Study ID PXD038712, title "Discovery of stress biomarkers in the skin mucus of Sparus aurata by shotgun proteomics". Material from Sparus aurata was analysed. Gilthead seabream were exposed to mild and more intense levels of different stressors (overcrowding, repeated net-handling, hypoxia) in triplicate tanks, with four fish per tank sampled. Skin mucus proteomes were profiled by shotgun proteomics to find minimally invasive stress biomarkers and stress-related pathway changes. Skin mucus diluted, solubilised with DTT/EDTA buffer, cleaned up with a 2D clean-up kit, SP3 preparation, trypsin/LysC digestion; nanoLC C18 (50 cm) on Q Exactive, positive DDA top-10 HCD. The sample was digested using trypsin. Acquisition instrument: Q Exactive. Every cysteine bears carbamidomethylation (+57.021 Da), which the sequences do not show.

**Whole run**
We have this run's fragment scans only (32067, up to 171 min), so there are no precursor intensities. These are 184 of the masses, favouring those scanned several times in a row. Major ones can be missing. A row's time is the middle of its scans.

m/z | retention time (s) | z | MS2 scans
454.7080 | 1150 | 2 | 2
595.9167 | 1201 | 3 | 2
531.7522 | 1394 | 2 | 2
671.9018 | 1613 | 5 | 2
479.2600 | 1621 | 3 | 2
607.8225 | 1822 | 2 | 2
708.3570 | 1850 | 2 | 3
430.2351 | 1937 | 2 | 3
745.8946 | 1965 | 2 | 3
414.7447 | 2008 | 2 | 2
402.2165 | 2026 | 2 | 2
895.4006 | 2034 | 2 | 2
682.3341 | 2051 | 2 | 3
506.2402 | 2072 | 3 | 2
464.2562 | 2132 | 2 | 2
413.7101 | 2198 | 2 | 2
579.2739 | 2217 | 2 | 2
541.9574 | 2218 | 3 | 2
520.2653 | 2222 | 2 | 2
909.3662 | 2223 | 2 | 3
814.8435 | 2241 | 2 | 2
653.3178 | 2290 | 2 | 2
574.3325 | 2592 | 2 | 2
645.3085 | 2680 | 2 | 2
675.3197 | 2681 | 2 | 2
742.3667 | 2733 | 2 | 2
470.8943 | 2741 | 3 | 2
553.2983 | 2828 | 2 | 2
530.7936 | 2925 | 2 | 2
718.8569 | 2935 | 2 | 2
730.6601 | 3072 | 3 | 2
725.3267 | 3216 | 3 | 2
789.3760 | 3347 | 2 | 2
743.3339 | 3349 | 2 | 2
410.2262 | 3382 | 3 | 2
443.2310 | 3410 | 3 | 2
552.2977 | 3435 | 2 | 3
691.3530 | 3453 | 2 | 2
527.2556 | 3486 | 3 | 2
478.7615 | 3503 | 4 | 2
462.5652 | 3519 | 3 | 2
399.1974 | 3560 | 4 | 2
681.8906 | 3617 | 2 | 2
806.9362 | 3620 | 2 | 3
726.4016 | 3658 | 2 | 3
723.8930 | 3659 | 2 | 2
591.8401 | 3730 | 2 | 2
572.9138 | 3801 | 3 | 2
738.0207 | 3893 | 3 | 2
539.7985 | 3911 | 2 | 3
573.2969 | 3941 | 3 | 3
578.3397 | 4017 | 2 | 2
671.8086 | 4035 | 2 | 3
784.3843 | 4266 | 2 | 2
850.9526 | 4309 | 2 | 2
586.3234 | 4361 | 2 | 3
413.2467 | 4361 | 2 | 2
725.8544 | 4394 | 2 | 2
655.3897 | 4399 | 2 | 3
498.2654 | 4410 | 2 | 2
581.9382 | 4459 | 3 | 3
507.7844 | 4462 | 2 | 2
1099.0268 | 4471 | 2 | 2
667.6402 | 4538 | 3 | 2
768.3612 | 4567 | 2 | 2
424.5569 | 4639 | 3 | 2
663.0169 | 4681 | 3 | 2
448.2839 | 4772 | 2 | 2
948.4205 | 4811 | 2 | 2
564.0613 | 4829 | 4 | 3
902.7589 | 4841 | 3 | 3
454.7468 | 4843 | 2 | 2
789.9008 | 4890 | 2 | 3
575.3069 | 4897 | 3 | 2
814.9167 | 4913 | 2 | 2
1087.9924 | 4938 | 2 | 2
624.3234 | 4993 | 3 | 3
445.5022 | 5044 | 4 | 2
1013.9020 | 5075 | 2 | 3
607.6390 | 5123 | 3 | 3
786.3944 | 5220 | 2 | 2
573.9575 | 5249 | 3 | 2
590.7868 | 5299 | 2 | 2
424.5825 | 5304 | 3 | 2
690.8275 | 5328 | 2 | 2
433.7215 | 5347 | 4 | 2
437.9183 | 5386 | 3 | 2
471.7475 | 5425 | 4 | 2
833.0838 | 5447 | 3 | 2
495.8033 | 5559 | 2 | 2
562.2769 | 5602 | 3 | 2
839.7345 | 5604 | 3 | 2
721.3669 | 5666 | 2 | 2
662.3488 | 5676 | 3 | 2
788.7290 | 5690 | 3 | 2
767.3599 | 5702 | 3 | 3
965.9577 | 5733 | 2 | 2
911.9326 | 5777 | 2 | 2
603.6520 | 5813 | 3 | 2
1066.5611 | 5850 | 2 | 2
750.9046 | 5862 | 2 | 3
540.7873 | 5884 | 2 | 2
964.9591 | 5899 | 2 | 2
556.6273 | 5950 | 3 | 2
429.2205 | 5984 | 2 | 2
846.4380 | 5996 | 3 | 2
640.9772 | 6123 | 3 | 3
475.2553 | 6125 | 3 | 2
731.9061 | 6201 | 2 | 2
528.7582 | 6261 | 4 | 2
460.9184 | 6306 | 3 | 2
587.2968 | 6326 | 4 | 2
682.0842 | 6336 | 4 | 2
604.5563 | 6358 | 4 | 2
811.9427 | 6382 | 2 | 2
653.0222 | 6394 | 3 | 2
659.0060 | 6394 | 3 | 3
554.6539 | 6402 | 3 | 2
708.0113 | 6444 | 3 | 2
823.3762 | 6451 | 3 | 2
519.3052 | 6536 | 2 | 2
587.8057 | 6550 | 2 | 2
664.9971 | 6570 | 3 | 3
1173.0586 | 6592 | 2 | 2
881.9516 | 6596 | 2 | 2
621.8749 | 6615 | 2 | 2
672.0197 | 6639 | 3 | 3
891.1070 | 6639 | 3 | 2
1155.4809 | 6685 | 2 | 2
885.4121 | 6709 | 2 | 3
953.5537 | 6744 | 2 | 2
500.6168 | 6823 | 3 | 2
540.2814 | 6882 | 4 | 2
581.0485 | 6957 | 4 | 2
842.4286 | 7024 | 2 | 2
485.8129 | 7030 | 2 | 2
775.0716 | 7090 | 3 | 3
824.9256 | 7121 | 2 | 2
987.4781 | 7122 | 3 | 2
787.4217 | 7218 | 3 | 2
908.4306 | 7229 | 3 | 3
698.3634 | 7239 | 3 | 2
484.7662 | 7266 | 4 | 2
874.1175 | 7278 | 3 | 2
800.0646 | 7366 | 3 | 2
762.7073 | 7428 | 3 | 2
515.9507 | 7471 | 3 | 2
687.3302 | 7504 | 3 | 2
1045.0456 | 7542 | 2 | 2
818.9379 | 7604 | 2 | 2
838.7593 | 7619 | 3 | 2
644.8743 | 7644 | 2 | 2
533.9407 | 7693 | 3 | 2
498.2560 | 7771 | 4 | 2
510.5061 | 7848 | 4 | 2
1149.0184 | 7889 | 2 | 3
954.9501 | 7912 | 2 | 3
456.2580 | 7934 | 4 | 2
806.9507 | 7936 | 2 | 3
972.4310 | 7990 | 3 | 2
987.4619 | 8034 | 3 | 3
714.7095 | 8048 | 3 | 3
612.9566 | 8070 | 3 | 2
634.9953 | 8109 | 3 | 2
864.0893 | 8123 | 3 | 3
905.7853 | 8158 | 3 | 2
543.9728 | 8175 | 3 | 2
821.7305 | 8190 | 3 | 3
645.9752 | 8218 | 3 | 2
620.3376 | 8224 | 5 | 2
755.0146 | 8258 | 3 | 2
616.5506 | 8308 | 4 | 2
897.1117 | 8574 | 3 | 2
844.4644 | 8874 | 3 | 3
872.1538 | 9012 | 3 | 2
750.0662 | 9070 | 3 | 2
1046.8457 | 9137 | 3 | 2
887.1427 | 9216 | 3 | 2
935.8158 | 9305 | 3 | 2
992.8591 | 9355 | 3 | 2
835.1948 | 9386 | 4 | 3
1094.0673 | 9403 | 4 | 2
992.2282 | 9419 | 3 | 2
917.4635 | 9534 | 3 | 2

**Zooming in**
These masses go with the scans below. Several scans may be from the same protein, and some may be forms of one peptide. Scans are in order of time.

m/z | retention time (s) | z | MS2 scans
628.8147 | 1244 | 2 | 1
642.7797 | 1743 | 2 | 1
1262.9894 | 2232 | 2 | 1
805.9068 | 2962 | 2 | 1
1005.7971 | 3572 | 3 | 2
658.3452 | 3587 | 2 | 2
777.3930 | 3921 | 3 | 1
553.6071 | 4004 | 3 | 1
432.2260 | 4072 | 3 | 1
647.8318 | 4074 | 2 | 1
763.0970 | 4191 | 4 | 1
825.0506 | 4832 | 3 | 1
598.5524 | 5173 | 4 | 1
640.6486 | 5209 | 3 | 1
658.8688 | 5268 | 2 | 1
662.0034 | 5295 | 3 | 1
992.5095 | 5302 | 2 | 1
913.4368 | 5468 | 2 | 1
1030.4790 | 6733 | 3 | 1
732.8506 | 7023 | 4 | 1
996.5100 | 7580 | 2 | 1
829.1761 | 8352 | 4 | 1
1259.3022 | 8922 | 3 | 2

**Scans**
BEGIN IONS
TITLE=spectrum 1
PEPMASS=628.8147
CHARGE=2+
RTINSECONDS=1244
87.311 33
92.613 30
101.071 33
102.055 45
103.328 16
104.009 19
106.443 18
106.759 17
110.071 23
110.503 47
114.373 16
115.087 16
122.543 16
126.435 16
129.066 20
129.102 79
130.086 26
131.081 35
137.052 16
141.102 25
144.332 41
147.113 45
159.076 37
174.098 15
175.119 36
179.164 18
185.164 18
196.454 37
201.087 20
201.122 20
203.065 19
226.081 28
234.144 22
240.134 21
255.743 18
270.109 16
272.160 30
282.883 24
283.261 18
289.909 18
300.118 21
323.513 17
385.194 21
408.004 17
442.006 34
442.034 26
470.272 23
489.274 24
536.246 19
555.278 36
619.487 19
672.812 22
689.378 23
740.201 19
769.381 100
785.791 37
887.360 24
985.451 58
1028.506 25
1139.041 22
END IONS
First choice: SAISEPSDHVSK
Est. probability: 90%
Close rivals: none
Source protein: Msx2-interacting protein (SPEN, A0A671YPP0)
Assigned peaks: 102.055 [imm(E)] | 110.071 [imm(H)] | 129.102 [y1-18] | 130.086 [y1-17] | 131.081 [a2] | 147.113 [y1] | 159.076 [b2] | 234.144 [y2] | 272.160 [b3] | 300.118 [internal PSD] | 385.194 [y7^2] | 470.272 [y4] | 536.246 [internal PSDHV] | 769.381 [y7] | 985.451 [y9]

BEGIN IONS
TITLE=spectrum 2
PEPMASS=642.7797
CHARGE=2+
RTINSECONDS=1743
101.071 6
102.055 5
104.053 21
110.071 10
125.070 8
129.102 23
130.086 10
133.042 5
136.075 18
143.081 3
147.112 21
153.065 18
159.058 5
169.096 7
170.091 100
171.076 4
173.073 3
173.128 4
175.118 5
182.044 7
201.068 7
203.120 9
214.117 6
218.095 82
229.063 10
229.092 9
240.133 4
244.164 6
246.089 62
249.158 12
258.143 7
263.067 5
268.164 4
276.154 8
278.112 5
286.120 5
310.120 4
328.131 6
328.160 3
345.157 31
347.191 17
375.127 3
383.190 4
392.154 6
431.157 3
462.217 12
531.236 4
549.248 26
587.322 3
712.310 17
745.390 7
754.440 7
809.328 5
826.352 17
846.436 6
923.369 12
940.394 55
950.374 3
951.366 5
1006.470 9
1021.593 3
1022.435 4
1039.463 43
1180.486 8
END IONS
First choice: NMVNNYSDAEK
Est. probability: 99%
Close rivals: none
Source protein: Epsin 2 (EPN2, A0A671YPJ9)
Assigned peaks: 102.055 [imm(E)] | 104.053 [imm(M)] | 129.102 [y1-18] | 130.086 [y1-17] | 136.075 [imm(Y)] | 147.112 [y1] | 214.117 [internal VN] | 218.095 [a2] | 229.063 [b2-17] | 229.092 [internal NN] | 246.089 [b2] | 258.143 [y2-18] | 276.154 [y2] | 278.112 [internal NY] | 328.131 [b3-17] | 328.160 [internal VNN] | 345.157 [b3] | 347.191 [y3] | 392.154 [internal NNY] | 462.217 [y4] | 531.236 [y5-18] | 549.248 [y5] | 712.310 [y6] | 809.328 [y7-17] | 826.352 [y7] | 923.369 [y8-17] | 940.394 [y8] | 1022.435 [y9-17] | 1039.463 [y9]

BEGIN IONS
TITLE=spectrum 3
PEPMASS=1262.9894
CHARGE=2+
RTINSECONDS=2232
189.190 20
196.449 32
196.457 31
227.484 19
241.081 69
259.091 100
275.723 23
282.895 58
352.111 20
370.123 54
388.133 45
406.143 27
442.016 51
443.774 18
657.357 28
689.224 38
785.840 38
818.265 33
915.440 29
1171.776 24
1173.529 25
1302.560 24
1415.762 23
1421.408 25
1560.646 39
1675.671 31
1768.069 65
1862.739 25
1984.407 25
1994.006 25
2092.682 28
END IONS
First choice: AISQKEEEEEEEEDGEEEEEE
Est. probability: 90%
Close rivals: none
Source protein: Interferon-induced protein 35 (IFI35, A0A671X926)
Assigned peaks: 259.091 [y2-18] | 388.133 [y3-18] | 406.143 [y3] | 657.357 [b6] | 915.440 [b8] | 1173.529 [b10] | 1302.560 [b11] | 1560.646 [b13] | 1675.671 [b14]

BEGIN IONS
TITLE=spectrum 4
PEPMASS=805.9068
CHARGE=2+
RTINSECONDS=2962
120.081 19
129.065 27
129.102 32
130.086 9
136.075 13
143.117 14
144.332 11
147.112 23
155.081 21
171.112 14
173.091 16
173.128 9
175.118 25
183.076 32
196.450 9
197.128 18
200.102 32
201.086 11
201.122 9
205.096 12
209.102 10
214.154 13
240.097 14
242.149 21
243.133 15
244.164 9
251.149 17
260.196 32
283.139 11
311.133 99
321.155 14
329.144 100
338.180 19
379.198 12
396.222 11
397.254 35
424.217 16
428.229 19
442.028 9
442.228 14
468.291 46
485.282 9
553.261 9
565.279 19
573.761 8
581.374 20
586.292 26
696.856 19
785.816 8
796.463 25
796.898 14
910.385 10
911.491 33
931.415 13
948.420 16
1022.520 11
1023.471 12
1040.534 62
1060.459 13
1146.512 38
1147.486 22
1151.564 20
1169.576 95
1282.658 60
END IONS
First choice: EAQIEEDSQIAHLK
Est. probability: 99%
Close rivals: none
Source protein: Interferon-induced protein 35 (IFI35, A0A671X926)
Assigned peaks: 129.102 [y1-18] | 130.086 [y1-17] | 147.112 [y1] | 173.091 [a2] | 183.076 [b2-18] | 200.102 [internal AQ] | 201.086 [b2] | 209.102 [internal AH] | 214.154 [internal QI-28] | 242.149 [internal QI] | 243.133 [internal IE] | 251.149 [internal HL] | 260.196 [y2] | 311.133 [b3-18] | 329.144 [b3] | 397.254 [y3] | 424.217 [b4-18] | 442.228 [b4] | 468.291 [y4] | 553.261 [b5-18] | 581.374 [y5] | 696.856 [y12-18^2] | 796.463 [y7] | 796.898 [parent-18^2] | 911.491 [y8] | 1022.520 [y9-18] | 1040.534 [y9] | 1151.564 [y10-18] | 1169.576 [y10] | 1282.658 [y11]

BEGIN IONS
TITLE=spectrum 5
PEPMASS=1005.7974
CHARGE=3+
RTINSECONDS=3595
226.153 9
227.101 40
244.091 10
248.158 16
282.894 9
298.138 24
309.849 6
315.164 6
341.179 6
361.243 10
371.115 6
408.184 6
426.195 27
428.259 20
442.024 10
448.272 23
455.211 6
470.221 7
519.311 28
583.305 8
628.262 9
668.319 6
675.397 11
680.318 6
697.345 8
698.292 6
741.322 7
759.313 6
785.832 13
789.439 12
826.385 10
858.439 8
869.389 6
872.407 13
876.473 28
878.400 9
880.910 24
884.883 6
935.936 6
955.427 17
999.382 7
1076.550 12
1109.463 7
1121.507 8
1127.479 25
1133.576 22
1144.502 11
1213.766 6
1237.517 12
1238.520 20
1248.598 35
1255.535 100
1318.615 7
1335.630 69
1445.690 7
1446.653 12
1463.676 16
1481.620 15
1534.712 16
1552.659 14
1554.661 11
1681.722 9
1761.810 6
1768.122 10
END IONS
First choice: KPDELNEEGDQPEAQSN(deam)GAESNGVASLTK
Est. probability: 99%
Close rivals: none
Source protein: ATP-binding cassette sub-family F member 2 (ABCF2, A0A671YEQ8)
Assigned peaks: 226.153 [b2] | 227.101 [b4-17^2] | 244.091 [internal NE] | 248.158 [y2] | 298.138 [internal PEA] | 315.164 [internal GVAS] | 341.179 [b3] | 361.243 [y3] | 426.195 [internal QPEA] | 448.272 [y4] | 455.211 [internal PDEL] | 470.221 [b4] | 519.311 [y5] | 583.305 [b5] | 668.319 [y14^2] | 675.397 [y7] | 680.318 [b6-17] | 697.345 [b6] | 698.292 [internal PDELNE] | 741.322 [b13^2] | 789.439 [y8] | 826.385 [b7] | 872.407 [y18-17^2] | 876.473 [y9] | 880.910 [y18^2] | 935.936 [y19-18^2] | 955.427 [b8] | 1076.550 [y11] | 1109.463 [b10-18] | 1127.479 [b10] | 1133.576 [y12] | 1237.517 [b11-18] | 1238.520 [b11-17] | 1248.598 [y13] | 1255.535 [b11] | 1318.615 [y14-17] | 1335.630 [y14] | 1445.690 [y15-18] | 1446.653 [y15-17] | 1463.676 [y15] | 1481.620 [b13] | 1534.712 [y16] | 1552.659 [b14]

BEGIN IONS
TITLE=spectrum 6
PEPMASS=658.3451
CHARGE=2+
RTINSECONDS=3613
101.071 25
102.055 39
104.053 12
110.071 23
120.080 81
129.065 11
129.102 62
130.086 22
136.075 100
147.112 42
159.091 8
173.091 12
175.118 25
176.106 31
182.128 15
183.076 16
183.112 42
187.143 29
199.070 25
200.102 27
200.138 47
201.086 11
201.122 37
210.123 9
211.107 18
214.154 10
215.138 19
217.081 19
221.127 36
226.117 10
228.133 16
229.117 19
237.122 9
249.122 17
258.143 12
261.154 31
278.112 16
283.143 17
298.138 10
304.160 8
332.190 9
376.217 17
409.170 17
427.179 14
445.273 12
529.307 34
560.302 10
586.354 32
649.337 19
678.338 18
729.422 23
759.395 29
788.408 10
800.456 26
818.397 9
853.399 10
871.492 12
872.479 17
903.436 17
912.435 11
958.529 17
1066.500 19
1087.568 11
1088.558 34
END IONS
First choice: QVSELAQDLANK
Est. probability: 99%
Close rivals: none
Source protein: Zinc finger CCCH-type containing 7B (ZC3H7B, A0A671U3P4)
Assigned peaks: 101.071 [a1] | 102.055 [imm(E)] | 129.102 [y1-18] | 130.086 [y1-17] | 147.112 [y1] | 200.138 [a2] | 210.123 [b2-18] | 211.107 [b2-17] | 228.133 [b2] | 261.154 [y2] | 298.138 [b3-17] | 332.190 [y3] | 427.179 [b4-17] | 445.273 [y4] | 560.302 [y5] | 649.337 [parent-18^2] | 759.395 [y7] | 853.399 [b8-18] | 872.479 [y8] | 1088.558 [y10]
Probably co-isolated: FTYDSDPITQK (2+), giving 249.122 [b2] | 376.217 [y3] | 586.354 [y5] | 788.408 [y7] | 903.436 [y8] | 1066.500 [y9]

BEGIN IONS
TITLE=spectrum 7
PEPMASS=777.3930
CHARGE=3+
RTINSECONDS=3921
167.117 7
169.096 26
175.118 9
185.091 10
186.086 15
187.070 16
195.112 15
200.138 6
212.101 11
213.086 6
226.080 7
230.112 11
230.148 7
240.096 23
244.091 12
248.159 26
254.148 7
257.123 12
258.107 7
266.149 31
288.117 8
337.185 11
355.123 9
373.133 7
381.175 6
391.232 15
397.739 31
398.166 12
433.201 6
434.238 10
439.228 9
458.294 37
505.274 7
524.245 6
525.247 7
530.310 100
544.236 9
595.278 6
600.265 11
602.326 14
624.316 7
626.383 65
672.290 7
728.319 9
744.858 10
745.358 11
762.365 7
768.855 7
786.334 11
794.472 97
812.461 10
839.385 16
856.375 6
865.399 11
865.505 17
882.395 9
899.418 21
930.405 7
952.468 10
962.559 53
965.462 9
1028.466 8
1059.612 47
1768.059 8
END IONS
First choice: DATQQQNIEQDPPAPAPAPITK
Est. probability: 99%
Close rivals: none
Source protein: Msx2-interacting protein (SPEN, A0A671YPP0)
Assigned peaks: 167.117 [internal PP-28] | 169.096 [internal PA] | 185.091 [internal DP-28] | 187.070 [b2] | 195.112 [internal PP] | 212.101 [internal TQ-18] | 213.086 [internal DP] | 230.112 [internal TQ] | 230.148 [y2-18] | 240.096 [internal EQ-18] | 244.091 [internal QD] | 248.159 [y2] | 257.123 [internal QQ] | 258.107 [internal EQ] | 266.149 [internal PPA] | 288.117 [b3] | 337.185 [internal PAPA] | 355.123 [internal EQD-18] | 373.133 [internal EQD] | 381.175 [internal DPPA] | 397.739 [y8^2] | 398.166 [b4-18] | 434.238 [internal PPAPA] | 458.294 [y4] | 505.274 [internal PAPAPA] | 530.310 [y11^2] | 544.236 [b5] | 626.383 [y6] | 672.290 [b6] | 786.334 [b7] | 794.472 [y8] | 865.505 [y9] | 882.395 [b8-17] | 899.418 [b8] | 962.559 [y10] | 1028.466 [b9] | 1059.612 [y11]

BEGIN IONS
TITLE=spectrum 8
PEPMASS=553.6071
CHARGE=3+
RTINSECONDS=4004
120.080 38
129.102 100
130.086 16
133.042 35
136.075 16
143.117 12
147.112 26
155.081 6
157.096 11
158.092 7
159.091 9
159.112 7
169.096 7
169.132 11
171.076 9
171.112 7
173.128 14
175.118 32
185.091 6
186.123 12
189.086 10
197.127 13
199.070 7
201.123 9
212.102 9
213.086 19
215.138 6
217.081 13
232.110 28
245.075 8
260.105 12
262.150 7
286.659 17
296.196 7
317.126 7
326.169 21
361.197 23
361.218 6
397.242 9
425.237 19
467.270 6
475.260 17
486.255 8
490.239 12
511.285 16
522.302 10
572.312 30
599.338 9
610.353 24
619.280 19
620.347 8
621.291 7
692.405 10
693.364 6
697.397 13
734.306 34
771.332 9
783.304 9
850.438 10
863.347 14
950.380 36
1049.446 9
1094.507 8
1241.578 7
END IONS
First choice: GKPDLVVSEDEEWR
Est. probability: 99%
Close rivals: none
Source protein: acetyl-CoA C-acetyltransferase (ACAT1, A0A671W2S9)
Assigned peaks: 158.092 [y1-17] | 159.091 [imm(W)] | 169.096 [b2-17] | 175.118 [y1] | 186.123 [b2] | 326.169 [internal PDL] | 361.197 [y2] | 425.237 [internal PDLV] | 490.239 [y3] | 511.285 [b5] | 610.353 [b6] | 619.280 [y4] | 734.306 [y5] | 863.347 [y6] | 950.380 [y7] | 1049.446 [y8]

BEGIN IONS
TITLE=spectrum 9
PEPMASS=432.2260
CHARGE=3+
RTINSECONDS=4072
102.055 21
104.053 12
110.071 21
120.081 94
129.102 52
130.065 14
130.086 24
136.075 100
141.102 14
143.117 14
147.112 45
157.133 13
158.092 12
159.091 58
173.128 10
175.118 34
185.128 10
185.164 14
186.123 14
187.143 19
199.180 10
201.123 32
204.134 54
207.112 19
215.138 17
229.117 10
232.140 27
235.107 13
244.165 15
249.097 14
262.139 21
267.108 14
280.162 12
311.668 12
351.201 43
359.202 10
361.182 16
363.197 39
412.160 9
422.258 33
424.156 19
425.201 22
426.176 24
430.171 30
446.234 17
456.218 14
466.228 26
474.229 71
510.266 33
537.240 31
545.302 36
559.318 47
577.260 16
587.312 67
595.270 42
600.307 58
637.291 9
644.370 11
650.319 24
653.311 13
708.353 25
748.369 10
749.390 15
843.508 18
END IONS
First choice: TRESILEDFGK
Est. probability: 99%
Close rivals: none
Source protein: Heterogeneous nuclear ribonucleoprotein R (HNRNPR, A0A671XCU2)
Assigned peaks: 102.055 [imm(E)] | 120.081 [imm(F)] | 129.102 [y1-18] | 130.086 [y1-17] | 147.112 [y1] | 186.123 [y2-18] | 204.134 [y2] | 351.201 [y3] | 359.202 [a3] | 446.234 [a4] | 456.218 [b4-18] | 466.228 [y4] | 474.229 [b4] | 559.318 [a5] | 577.260 [y5-18] | 587.312 [b5] | 595.270 [y5] | 708.353 [y6]

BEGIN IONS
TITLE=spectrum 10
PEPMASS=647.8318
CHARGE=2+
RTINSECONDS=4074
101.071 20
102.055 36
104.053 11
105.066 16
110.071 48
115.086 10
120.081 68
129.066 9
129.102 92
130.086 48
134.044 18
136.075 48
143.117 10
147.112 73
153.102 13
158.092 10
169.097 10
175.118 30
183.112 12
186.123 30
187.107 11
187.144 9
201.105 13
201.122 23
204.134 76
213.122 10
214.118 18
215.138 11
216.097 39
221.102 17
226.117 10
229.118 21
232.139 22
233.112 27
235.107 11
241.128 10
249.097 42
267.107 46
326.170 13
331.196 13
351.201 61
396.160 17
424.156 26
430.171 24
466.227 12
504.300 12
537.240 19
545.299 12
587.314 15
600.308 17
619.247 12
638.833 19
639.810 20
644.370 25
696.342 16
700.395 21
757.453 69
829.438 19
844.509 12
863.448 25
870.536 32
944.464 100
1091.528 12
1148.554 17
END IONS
Same neutral mass as scan 9, in a different charge state and at about the same time. Shared peaks include scan 9's b5, y1, y2, y3 and y4.
First choice: TRESILEDFGK
Est. probability: 90%
Close rivals: none
Source protein: Heterogeneous nuclear ribonucleoprotein R (HNRNPR, A0A671XCU2)
Assigned peaks: 102.055 [imm(E)] | 120.081 [imm(F)] | 129.102 [y1-18] | 130.086 [y1-17] | 147.112 [y1] | 186.123 [y2-18] | 187.107 [y2-17] | 204.134 [y2] | 241.128 [b2-17] | 351.201 [y3] | 466.227 [y4] | 587.314 [b5] | 638.833 [parent-18^2] | 700.395 [b6] | 829.438 [b7] | 944.464 [b8] | 1091.528 [b9] | 1148.554 [b10]

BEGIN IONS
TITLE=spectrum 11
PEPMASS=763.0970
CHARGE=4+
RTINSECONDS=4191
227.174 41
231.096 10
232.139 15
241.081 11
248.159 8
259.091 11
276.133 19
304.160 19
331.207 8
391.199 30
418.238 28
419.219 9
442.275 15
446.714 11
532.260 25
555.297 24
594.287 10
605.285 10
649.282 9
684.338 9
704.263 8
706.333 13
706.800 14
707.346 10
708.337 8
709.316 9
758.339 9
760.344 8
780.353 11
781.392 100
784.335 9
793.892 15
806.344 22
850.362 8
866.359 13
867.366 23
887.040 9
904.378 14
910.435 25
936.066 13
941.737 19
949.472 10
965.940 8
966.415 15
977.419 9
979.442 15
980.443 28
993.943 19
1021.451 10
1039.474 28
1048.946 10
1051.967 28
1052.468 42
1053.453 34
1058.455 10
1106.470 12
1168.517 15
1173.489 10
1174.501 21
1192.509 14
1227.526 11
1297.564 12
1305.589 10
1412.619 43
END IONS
First choice: ILFQEAHNGPTTEAQDEEEEPEHSVGR
Est. probability: 99%
Close rivals: none
Source protein: non-specific serine/threonine protein kinase (TAOK1, A0A671UI65)
Assigned peaks: 227.174 [b2] | 231.096 [internal TE] | 232.139 [y2] | 241.081 [internal EE-18] | 259.091 [internal EE] | 276.133 [internal FQ] | 331.207 [y3] | 391.199 [y7^2] | 418.238 [y4] | 446.714 [y8-18^2] | 555.297 [y5] | 649.282 [y11^2] | 684.338 [y6] | 706.800 [y12^2] | 781.392 [y7] | 806.344 [y14^2] | 910.435 [y8] | 941.737 [y25^3] | 1039.474 [y9] | 1048.946 [y19^2] | 1168.517 [y10] | 1174.501 [y21^2] | 1297.564 [y11]
Probably co-isolated: MGERDDSLPPEFRPTEEER (3+), giving 304.160 [y2] | 704.263 [b6] | 760.344 [y6] | 904.378 [b8] | 1227.526 [b11]

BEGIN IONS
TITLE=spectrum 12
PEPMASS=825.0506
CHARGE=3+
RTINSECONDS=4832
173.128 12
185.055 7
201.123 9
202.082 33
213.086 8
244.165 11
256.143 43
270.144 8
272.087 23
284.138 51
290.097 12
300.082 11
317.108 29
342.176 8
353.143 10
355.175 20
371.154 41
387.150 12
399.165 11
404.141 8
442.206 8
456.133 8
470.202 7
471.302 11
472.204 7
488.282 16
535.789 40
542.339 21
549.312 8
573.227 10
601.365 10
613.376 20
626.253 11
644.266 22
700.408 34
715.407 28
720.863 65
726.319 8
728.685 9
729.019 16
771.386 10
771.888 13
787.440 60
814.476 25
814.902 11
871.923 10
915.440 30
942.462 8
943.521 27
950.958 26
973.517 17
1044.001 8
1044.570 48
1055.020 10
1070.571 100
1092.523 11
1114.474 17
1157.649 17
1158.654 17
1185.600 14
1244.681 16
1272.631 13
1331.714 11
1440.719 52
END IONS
First choice: SSDPWASNSTPASDPWSSAAARPK
Est. probability: 99%
Close rivals: none
Source protein: Epsin 2 (EPN2, A0A671YPJ9)
Assigned peaks: 213.086 [internal DP] | 244.165 [y2] | 256.143 [internal PW-28] | 270.144 [internal TPA] | 272.087 [b3-18] | 284.138 [internal PW] | 290.097 [b3] | 355.175 [internal PWA] | 371.154 [internal PASD] | 387.150 [b4] | 399.165 [internal DPW] | 442.206 [internal PWAS] | 470.202 [internal DPWA] | 471.302 [y4] | 535.789 [y10^2] | 542.339 [y5] | 573.227 [b5] | 613.376 [y6] | 626.253 [b6-18] | 644.266 [b6] | 700.408 [y7] | 720.863 [y14^2] | 728.685 [y21^3] | 729.019 [y21^3+i] | 771.386 [y15^2] | 771.888 [y15^2+i] | 787.440 [y8] | 814.902 [y16^2] | 871.923 [y17^2] | 915.440 [y18^2] | 950.958 [y19^2] | 973.517 [y9] | 1044.001 [y20^2] | 1070.571 [y10] | 1092.523 [y21^2] | 1185.600 [y11] | 1272.631 [y12] | 1440.719 [y14]
Probably co-isolated: SNDSSLTEVNLNNIK (2+), giving 202.082 [b2] | 317.108 [b3] | 404.141 [b4] | 488.282 [y4] | 601.365 [y5] | 715.407 [y6] | 814.476 [y7] | 943.521 [y8] | 1044.570 [y9] | 1157.649 [y10] | 1244.681 [y11] | 1331.714 [y12]

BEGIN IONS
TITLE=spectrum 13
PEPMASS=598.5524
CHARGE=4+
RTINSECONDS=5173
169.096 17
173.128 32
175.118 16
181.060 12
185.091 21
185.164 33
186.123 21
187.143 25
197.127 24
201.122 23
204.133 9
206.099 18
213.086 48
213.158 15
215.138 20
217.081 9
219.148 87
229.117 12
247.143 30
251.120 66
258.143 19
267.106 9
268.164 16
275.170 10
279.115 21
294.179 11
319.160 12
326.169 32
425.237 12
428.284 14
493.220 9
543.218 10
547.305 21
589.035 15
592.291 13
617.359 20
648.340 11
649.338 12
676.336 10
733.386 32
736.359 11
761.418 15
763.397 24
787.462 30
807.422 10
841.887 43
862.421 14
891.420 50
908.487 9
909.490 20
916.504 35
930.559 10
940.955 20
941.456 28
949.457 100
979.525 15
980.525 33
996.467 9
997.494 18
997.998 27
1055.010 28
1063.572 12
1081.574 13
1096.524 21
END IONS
First choice: GKPDLVVSEDEEWRRVDFSK
Est. probability: 90%
Close rivals: none
Source protein: acetyl-CoA C-acetyltransferase (ACAT1, A0A671W2S9)
Assigned peaks: 169.096 [b2-17] | 186.123 [b2] | 247.143 [b5-18^2] | 326.169 [internal PDL] | 425.237 [internal PDLV] | 676.336 [y10^2] | 841.887 [y13^2] | 891.420 [y14^2] | 940.955 [y15^2] | 941.456 [y15^2+i] | 997.494 [y16^2] | 997.998 [y16^2+i] | 1055.010 [y17^2]

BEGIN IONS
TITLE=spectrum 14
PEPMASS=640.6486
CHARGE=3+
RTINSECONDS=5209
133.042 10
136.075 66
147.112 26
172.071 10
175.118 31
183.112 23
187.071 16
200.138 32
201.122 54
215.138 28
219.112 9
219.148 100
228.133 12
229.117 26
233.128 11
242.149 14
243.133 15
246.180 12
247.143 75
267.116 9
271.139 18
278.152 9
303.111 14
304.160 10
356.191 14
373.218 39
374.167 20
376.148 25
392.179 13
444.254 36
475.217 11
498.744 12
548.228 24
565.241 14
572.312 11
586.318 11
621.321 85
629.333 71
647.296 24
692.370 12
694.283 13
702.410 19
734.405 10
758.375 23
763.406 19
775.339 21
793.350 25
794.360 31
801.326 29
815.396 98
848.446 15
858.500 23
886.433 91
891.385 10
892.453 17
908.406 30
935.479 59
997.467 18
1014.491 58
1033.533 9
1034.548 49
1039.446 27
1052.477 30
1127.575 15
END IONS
First choice: EVYMGNVLQAGEGQAPTR
Est. probability: 99%
Close rivals: none
Source protein: acetyl-CoA C-acetyltransferase (ACAT1, A0A671W2S9)
Assigned peaks: 136.075 [imm(Y)] | 172.071 [internal GN] | 175.118 [y1] | 187.071 [internal GE] | 201.122 [a2] | 229.117 [b2] | 242.149 [internal LQ] | 271.139 [internal GNV] | 303.111 [internal MGN] | 356.191 [y3-17] | 373.218 [y3] | 374.167 [b3-18] | 392.179 [b3] | 444.254 [y4] | 498.744 [y10-18^2] | 572.312 [y5] | 629.333 [y6] | 694.283 [b6] | 758.375 [y7] | 775.339 [b7-18] | 793.350 [b7] | 815.396 [y8] | 886.433 [y9] | 997.467 [y10-17] | 1014.491 [y10] | 1127.575 [y11]

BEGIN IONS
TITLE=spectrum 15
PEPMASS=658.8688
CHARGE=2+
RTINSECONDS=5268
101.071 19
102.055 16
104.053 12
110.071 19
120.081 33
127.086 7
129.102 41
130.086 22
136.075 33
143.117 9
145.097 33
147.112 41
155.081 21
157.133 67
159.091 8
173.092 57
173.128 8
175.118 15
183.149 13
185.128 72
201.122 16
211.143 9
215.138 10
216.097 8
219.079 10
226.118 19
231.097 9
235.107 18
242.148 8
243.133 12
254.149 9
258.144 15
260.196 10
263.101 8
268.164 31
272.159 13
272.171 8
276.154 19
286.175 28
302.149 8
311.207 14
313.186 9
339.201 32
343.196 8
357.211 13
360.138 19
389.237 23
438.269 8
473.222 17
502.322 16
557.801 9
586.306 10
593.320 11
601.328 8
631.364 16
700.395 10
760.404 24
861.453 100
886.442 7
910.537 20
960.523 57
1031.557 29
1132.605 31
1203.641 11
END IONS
First choice: LATAVTEELLEK
Est. probability: 99%
Close rivals: none
Source protein: Heterogeneous nuclear ribonucleoprotein R (HNRNPR, A0A671XCU2)
Assigned peaks: 102.055 [imm(E)] | 129.102 [y1-18] | 130.086 [y1-17] | 145.097 [internal AT-28] | 147.112 [y1] | 155.081 [internal AT-18] | 157.133 [a2] | 173.092 [internal AT] | 173.128 [internal VT-28] | 185.128 [b2] | 201.122 [internal VT] | 215.138 [internal EL-28] | 231.097 [internal TE] | 243.133 [internal EL] | 254.149 [internal TAV-18] | 258.144 [y2-18] | 268.164 [b3-18] | 272.159 [internal TAV] | 276.154 [y2] | 286.175 [b3] | 339.201 [b4-18] | 343.196 [internal ATAV] | 357.211 [b4] | 360.138 [internal TEE] | 389.237 [y3] | 438.269 [b5-18] | 473.222 [internal TEEL] | 502.322 [y4] | 557.801 [y10-18^2] | 593.320 [y11-18^2] | 631.364 [y5] | 760.404 [y6] | 861.453 [y7] | 960.523 [y8] | 1031.557 [y9] | 1132.605 [y10] | 1203.641 [y11]

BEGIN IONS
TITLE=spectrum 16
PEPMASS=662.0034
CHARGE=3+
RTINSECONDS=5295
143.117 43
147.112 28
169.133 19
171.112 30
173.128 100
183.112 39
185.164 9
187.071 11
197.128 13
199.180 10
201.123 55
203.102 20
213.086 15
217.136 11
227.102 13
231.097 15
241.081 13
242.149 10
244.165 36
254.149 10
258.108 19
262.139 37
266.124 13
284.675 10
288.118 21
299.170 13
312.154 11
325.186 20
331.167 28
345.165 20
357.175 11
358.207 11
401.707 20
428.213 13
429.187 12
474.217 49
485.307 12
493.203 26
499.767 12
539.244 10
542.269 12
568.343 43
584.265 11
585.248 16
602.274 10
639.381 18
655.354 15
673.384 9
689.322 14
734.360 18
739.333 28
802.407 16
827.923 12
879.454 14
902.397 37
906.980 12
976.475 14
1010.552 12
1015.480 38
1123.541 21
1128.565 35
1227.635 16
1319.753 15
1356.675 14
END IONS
First choice: VTEGLQEVILYHQPDDK
Est. probability: 99%
Close rivals: none
Source protein: Heterogeneous nuclear ribonucleoprotein R (HNRNPR, A0A671XCU2)
Assigned peaks: 143.117 [internal GL-28] | 147.112 [y1] | 171.112 [internal GL] | 173.128 [a2] | 183.112 [b2-18] | 187.071 [internal EG] | 201.123 [b2] | 203.102 [internal TE-28] | 213.086 [internal PD] | 231.097 [internal TE] | 242.149 [internal LQ] | 258.108 [internal QE] | 262.139 [y2] | 266.124 [internal HQ] | 288.118 [internal TEG] | 299.170 [internal GLQ] | 312.154 [b3-18] | 357.175 [internal QEV] | 428.213 [internal EGLQ] | 429.187 [internal YHQ] | 474.217 [y4] | 542.269 [internal LYHQ] | 584.265 [y5-18] | 585.248 [y5-17] | 602.274 [y5] | 734.360 [y12-17^2] | 739.333 [y6] | 827.923 [y14^2] | 902.397 [y7] | 1015.480 [y8] | 1128.565 [y9] | 1227.635 [y10] | 1356.675 [y11]

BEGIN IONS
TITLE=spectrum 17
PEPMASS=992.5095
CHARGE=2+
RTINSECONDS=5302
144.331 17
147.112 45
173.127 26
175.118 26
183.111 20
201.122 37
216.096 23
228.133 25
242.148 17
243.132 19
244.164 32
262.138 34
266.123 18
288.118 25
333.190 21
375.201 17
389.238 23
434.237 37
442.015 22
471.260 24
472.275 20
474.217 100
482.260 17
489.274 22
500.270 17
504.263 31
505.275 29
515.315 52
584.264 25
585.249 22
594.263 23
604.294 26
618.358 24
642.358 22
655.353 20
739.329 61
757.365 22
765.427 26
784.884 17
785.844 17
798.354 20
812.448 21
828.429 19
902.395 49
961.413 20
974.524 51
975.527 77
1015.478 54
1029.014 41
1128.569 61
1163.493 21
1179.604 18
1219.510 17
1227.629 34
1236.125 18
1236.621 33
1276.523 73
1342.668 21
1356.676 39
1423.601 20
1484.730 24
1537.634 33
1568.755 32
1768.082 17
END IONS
The same neutral mass as scan 16, in a different charge state and at about the same time. Shared peaks include scan 16's y2, y4, y6, y7, y8, y9, y10 and y11.
First choice: VTEGLQEVILYHQPDDK
Est. probability: 99%
Close rivals: none
Source protein: Heterogeneous nuclear ribonucleoprotein R (HNRNPR, A0A671XCU2)
Assigned peaks: 147.112 [y1] | 173.127 [a2] | 183.111 [b2-18] | 201.122 [b2] | 262.138 [y2] | 288.118 [internal TEG] | 472.275 [a5] | 474.217 [y4] | 482.260 [b5-18] | 500.270 [b5] | 584.264 [y5-18] | 585.249 [y5-17] | 739.329 [y6] | 757.365 [b7] | 902.395 [y7] | 1015.478 [y8] | 1128.569 [y9] | 1227.629 [y10] | 1356.676 [y11] | 1484.730 [y12]

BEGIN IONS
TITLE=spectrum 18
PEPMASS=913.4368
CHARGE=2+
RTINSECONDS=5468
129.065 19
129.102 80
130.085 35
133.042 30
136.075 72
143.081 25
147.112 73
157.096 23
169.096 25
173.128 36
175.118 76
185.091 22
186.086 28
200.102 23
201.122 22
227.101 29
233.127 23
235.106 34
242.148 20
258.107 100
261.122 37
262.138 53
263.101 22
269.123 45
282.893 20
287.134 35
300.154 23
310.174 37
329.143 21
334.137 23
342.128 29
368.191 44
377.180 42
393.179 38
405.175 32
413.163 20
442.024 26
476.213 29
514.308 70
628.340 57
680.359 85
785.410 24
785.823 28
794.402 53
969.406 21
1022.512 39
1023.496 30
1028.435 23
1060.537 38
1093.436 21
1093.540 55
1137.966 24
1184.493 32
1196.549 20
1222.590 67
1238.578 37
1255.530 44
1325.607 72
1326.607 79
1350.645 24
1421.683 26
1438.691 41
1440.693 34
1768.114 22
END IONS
First choice: AADFAQEADINPSSVYK
Est. probability: 99%
Close rivals: none
Source protein: Zinc finger protein 462 (ZNF462, A0A671VCK2)
Assigned peaks: 129.102 [y1-18] | 130.085 [y1-17] | 136.075 [imm(Y)] | 143.081 [b2] | 147.112 [y1] | 258.107 [b3] | 300.154 [internal ADI] | 310.174 [y2] | 329.143 [internal AQE] | 334.137 [internal ADF] | 377.180 [a4] | 405.175 [b4] | 476.213 [b5] | 680.359 [y6] | 794.402 [y7] | 1022.512 [y9] | 1093.540 [y10] | 1222.590 [y11] | 1350.645 [y12] | 1421.683 [y13]

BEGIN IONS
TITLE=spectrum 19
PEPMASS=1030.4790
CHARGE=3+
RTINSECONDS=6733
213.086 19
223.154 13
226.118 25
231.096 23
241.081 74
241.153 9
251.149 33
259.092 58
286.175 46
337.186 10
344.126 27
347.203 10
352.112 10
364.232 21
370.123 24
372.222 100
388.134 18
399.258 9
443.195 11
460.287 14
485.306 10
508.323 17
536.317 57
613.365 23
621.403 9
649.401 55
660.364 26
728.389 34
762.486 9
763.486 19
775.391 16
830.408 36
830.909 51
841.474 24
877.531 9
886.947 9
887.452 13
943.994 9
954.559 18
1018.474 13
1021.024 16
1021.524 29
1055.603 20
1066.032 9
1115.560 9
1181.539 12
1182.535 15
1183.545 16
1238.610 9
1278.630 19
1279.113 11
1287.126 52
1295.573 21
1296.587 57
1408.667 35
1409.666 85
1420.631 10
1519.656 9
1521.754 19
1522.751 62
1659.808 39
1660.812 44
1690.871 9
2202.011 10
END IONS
First choice: EEEEPMDVTTTHTENYQTLIDAGLPQK
Est. probability: 99%
Close rivals: none
Source protein: Heterogeneous nuclear ribonucleoprotein R (HNRNPR, A0A671XCU2)
Assigned peaks: 231.096 [a2] | 241.081 [b2-18] | 259.092 [b2] | 344.126 [internal PMD] | 370.123 [b3-18] | 372.222 [y3] | 388.134 [b3] | 443.195 [internal PMDV] | 485.306 [y4] | 613.365 [y6] | 728.389 [y7] | 841.474 [y8] | 954.559 [y9] | 1055.603 [y10] | 1066.032 [y19^2] | 1115.560 [y20^2] | 1238.610 [y22^2] | 1287.126 [y23^2] | 1690.871 [y15]
Probably co-isolated: TAIIHLINYQDDAELATR (2+), giving 286.175 [b3] | 347.203 [y3] | 399.258 [b4] | 460.287 [y4] | 536.317 [b5] | 649.401 [b6] | 660.364 [y6] | 762.486 [b7] | 775.391 [y7] | 1018.474 [y9] | 1181.539 [y10] | 1295.573 [y11] | 1408.667 [y12] | 1521.754 [y13]

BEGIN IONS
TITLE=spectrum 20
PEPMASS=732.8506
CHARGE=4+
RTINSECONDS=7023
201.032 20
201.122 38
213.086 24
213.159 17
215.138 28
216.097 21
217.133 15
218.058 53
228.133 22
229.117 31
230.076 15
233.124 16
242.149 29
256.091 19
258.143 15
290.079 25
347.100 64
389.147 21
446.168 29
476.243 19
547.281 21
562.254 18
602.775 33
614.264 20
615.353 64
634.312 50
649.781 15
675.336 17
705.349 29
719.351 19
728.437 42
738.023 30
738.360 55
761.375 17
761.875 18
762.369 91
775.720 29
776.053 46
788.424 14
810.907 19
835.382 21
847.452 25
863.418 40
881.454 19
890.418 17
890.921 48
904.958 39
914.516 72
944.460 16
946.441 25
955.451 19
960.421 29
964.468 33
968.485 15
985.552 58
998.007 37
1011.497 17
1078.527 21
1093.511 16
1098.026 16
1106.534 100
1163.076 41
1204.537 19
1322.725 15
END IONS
First choice: SAGCEVIGCSVDSHFSHLAWINTPRK
Est. probability: 90%
Close rivals: none
Source protein: Peroxiredoxin-1 (prdx2, A0A671XQC7)
Assigned peaks: 216.097 [b3] | 347.100 [internal GCE] | 389.147 [internal CEV] | 446.168 [internal GCEV] | 615.353 [y5] | 728.437 [y6] | 738.023 [y19^3] | 738.360 [y19^3+i] | 775.720 [y20^3] | 776.053 [y20^3+i] | 847.452 [y14^2] | 904.958 [y15^2] | 914.516 [y7] | 985.552 [y8] | 998.007 [y17^2] | 1098.026 [y19-17^2] | 1106.534 [y19^2] | 1163.076 [y20^2] | 1322.725 [y11]

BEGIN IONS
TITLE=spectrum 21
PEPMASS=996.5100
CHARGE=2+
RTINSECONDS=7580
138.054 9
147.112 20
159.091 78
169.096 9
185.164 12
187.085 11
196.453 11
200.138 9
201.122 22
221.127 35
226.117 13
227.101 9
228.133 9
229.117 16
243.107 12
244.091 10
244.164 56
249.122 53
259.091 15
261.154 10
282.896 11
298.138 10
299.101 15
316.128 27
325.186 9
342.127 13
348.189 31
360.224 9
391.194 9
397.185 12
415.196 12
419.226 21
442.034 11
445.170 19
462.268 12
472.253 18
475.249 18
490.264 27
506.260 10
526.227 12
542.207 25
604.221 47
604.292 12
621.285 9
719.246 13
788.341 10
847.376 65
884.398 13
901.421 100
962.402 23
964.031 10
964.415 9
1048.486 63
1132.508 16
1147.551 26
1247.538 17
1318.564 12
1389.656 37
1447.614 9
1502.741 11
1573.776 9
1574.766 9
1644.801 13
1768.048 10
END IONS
First choice: TFVAAINQVFPAEEDVNK
Est. probability: 99%
Close rivals: none
Source protein: Unconventional myosin-VI (MYO6, A0A671USU8)
Assigned peaks: 147.112 [y1] | 169.096 [internal PA] | 200.138 [internal IN-28] | 221.127 [a2] | 228.133 [internal IN] | 243.107 [internal NQ] | 249.122 [b2] | 259.091 [internal EE] | 261.154 [y2] | 298.138 [internal PAE] | 348.189 [b3] | 360.224 [y3] | 419.226 [b4] | 462.268 [a5] | 472.253 [b5-18] | 475.249 [y4] | 490.264 [b5] | 542.207 [internal PAEED] | 604.292 [y5] | 884.398 [y8-17] | 901.421 [y8] | 1048.486 [y9] | 1147.551 [y10] | 1389.656 [y12] | 1502.741 [y13] | 1573.776 [y14] | 1644.801 [y15]

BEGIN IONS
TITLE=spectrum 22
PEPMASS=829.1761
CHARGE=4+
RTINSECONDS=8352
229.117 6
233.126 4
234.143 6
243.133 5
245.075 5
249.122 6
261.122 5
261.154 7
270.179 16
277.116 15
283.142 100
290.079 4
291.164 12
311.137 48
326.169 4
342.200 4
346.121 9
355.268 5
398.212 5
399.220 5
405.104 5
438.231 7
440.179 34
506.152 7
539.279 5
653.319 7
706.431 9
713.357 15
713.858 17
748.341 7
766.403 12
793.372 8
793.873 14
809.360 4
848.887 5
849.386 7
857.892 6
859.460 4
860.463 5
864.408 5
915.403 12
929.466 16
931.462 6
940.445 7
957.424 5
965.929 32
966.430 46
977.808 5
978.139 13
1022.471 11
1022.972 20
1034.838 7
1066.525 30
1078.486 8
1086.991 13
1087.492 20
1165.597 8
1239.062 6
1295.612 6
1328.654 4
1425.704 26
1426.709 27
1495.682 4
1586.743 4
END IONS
First choice: LVGILDILDEENRLPQPSDQHFADTVHNK
Est. probability: 90%
Close rivals: none
Source protein: Unconventional myosin-VI (MYO6, A0A671USU8)
Assigned peaks: 261.154 [y2] | 270.179 [b3] | 398.212 [y3] | 713.357 [y6] | 748.341 [y13^2] | 931.462 [y8] | 977.808 [y25^3] | 978.139 [y25^3+i] | 1239.062 [y21^2] | 1295.612 [y22^2] | 1495.682 [y13]
Probably co-isolated: YFEITDECPYVHYLNTFGSK (3+), giving 234.143 [y2] | 291.164 [y3] | 311.137 [b2] | 438.231 [y4] | 440.179 [b3] | 539.279 [y5] | 653.319 [y6] | 766.403 [y7] | 929.466 [y8] | 1066.525 [y9] | 1165.597 [y10] | 1328.654 [y11] | 1425.704 [y12]

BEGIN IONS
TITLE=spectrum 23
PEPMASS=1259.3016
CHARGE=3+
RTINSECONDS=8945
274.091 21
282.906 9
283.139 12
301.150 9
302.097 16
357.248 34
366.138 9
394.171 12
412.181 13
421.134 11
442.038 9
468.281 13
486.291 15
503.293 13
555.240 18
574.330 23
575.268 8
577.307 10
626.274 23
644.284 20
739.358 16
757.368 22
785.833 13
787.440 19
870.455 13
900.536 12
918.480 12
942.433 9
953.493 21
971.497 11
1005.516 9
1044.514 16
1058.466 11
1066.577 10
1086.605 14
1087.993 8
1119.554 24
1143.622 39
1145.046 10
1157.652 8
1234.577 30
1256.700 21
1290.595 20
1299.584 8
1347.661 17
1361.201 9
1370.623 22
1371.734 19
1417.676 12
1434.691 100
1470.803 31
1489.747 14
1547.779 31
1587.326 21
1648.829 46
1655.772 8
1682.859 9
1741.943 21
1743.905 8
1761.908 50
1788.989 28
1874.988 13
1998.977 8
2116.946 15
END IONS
First choice: (ac)-MEDGKPVWAPHPSDGFQLGTIVDIGADSLTIEPLK
Est. probability: 85%
Close rivals: MEDGK(ac)PVWAPHPSDGFQLGTIVDIGADSLTIEPLK, probability 5%
Source protein: Unconventional myosin-VI (MYO6, A0A671USU8)
Assigned peaks (first sequence): 301.150 [internal DGK] | 302.097 [internal EDG] | 357.248 [y3] | 468.281 [y4-18] | 486.291 [y4] | 900.536 [y8] | 1086.605 [y10] | 1087.993 [b20-18^2] | 1143.622 [y11] | 1145.046 [b21-17^2] | 1256.700 [y12] | 1290.595 [b11] | 1370.623 [b12-17] | 1371.734 [y13] | 1470.803 [y14] | 1587.326 [y30^2] | 1741.943 [y17]

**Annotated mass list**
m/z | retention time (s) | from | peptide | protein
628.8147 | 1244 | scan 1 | SAISEPSDHVSK | SPEN
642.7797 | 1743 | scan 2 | NMVNNYSDAEK | EPN2
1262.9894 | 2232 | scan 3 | AISQKEEEEEEEEDGEEEEEE | IFI35
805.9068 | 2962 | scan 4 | EAQIEEDSQIAHLK | IFI35
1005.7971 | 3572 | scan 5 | KPDELNEEGDQPEAQSN(deam)GAESNGVASLTK | ABCF2
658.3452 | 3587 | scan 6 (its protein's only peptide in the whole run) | QVSELAQDLANK | ZC3H7B (rests on one peptide)
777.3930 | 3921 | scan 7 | DATQQQNIEQDPPAPAPAPITK | SPEN
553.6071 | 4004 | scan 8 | GKPDLVVSEDEEWR | ACAT1
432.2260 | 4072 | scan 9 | TRESILEDFGK | HNRNPR
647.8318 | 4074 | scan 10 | TRESILEDFGK | HNRNPR
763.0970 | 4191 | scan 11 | ILFQEAHNGPTTEAQDEEEEPEHSVGR | TAOK1
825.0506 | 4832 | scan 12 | SSDPWASNSTPASDPWSSAAARPK | EPN2
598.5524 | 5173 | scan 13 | GKPDLVVSEDEEWRRVDFSK | ACAT1
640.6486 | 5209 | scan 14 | EVYMGNVLQAGEGQAPTR | ACAT1
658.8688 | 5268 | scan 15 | LATAVTEELLEK | HNRNPR
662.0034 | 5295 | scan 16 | VTEGLQEVILYHQPDDK | HNRNPR
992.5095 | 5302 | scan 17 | VTEGLQEVILYHQPDDK | HNRNPR
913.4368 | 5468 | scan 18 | AADFAQEADINPSSVYK | ZNF462
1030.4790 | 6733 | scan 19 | EEEEPMDVTTTHTENYQTLIDAGLPQK | HNRNPR
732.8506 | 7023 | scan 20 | SAGCEVIGCSVDSHFSHLAWINTPRK | prdx2
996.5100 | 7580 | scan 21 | TFVAAINQVFPAEEDVNK | MYO6
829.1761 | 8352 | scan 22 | LVGILDILDEENRLPQPSDQHFADTVHNK | MYO6
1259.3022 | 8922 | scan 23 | (ac)-MEDGKPVWAPHPSDGFQLGTIVDIGADSLTIEPLK (site uncertain) | MYO6

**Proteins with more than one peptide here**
- Scans 1 and 7: 2 peptides of Msx2-interacting protein (SPEN, A0A671YPP0). These scans cover residues 1843-1864 and 2068-2079 of its 3260 residues.
- Scans 2 and 12: 2 peptides of Epsin 2 (EPN2, A0A671YPJ9). These scans cover residues 12-22 and 342-365 of its 594 residues.
- Scans 3 and 4: 2 peptides of Interferon-induced protein 35 (IFI35, A0A671X926). These scans cover residues 104-117 and 363-383 of its 383 residues.
- Scans 8, 13 and 14: 3 peptides of acetyl-CoA C-acetyltransferase (ACAT1, A0A671W2S9). These scans cover residues 81-98 and 237-256 of its 420 residues.
- Scans 9, 10, 15, 16, 17 and 19: 4 peptides of Heterogeneous nuclear ribonucleoprotein R (HNRNPR, A0A671XCU2). These scans cover residues 23-49, 266-293 and 356-367 of its 620 residues.
- Scans 21, 22 and 23: 3 peptides of Unconventional myosin-VI (MYO6, A0A671USU8). These scans cover residues 1-35, 40-57 and 522-550 of its 1268 residues.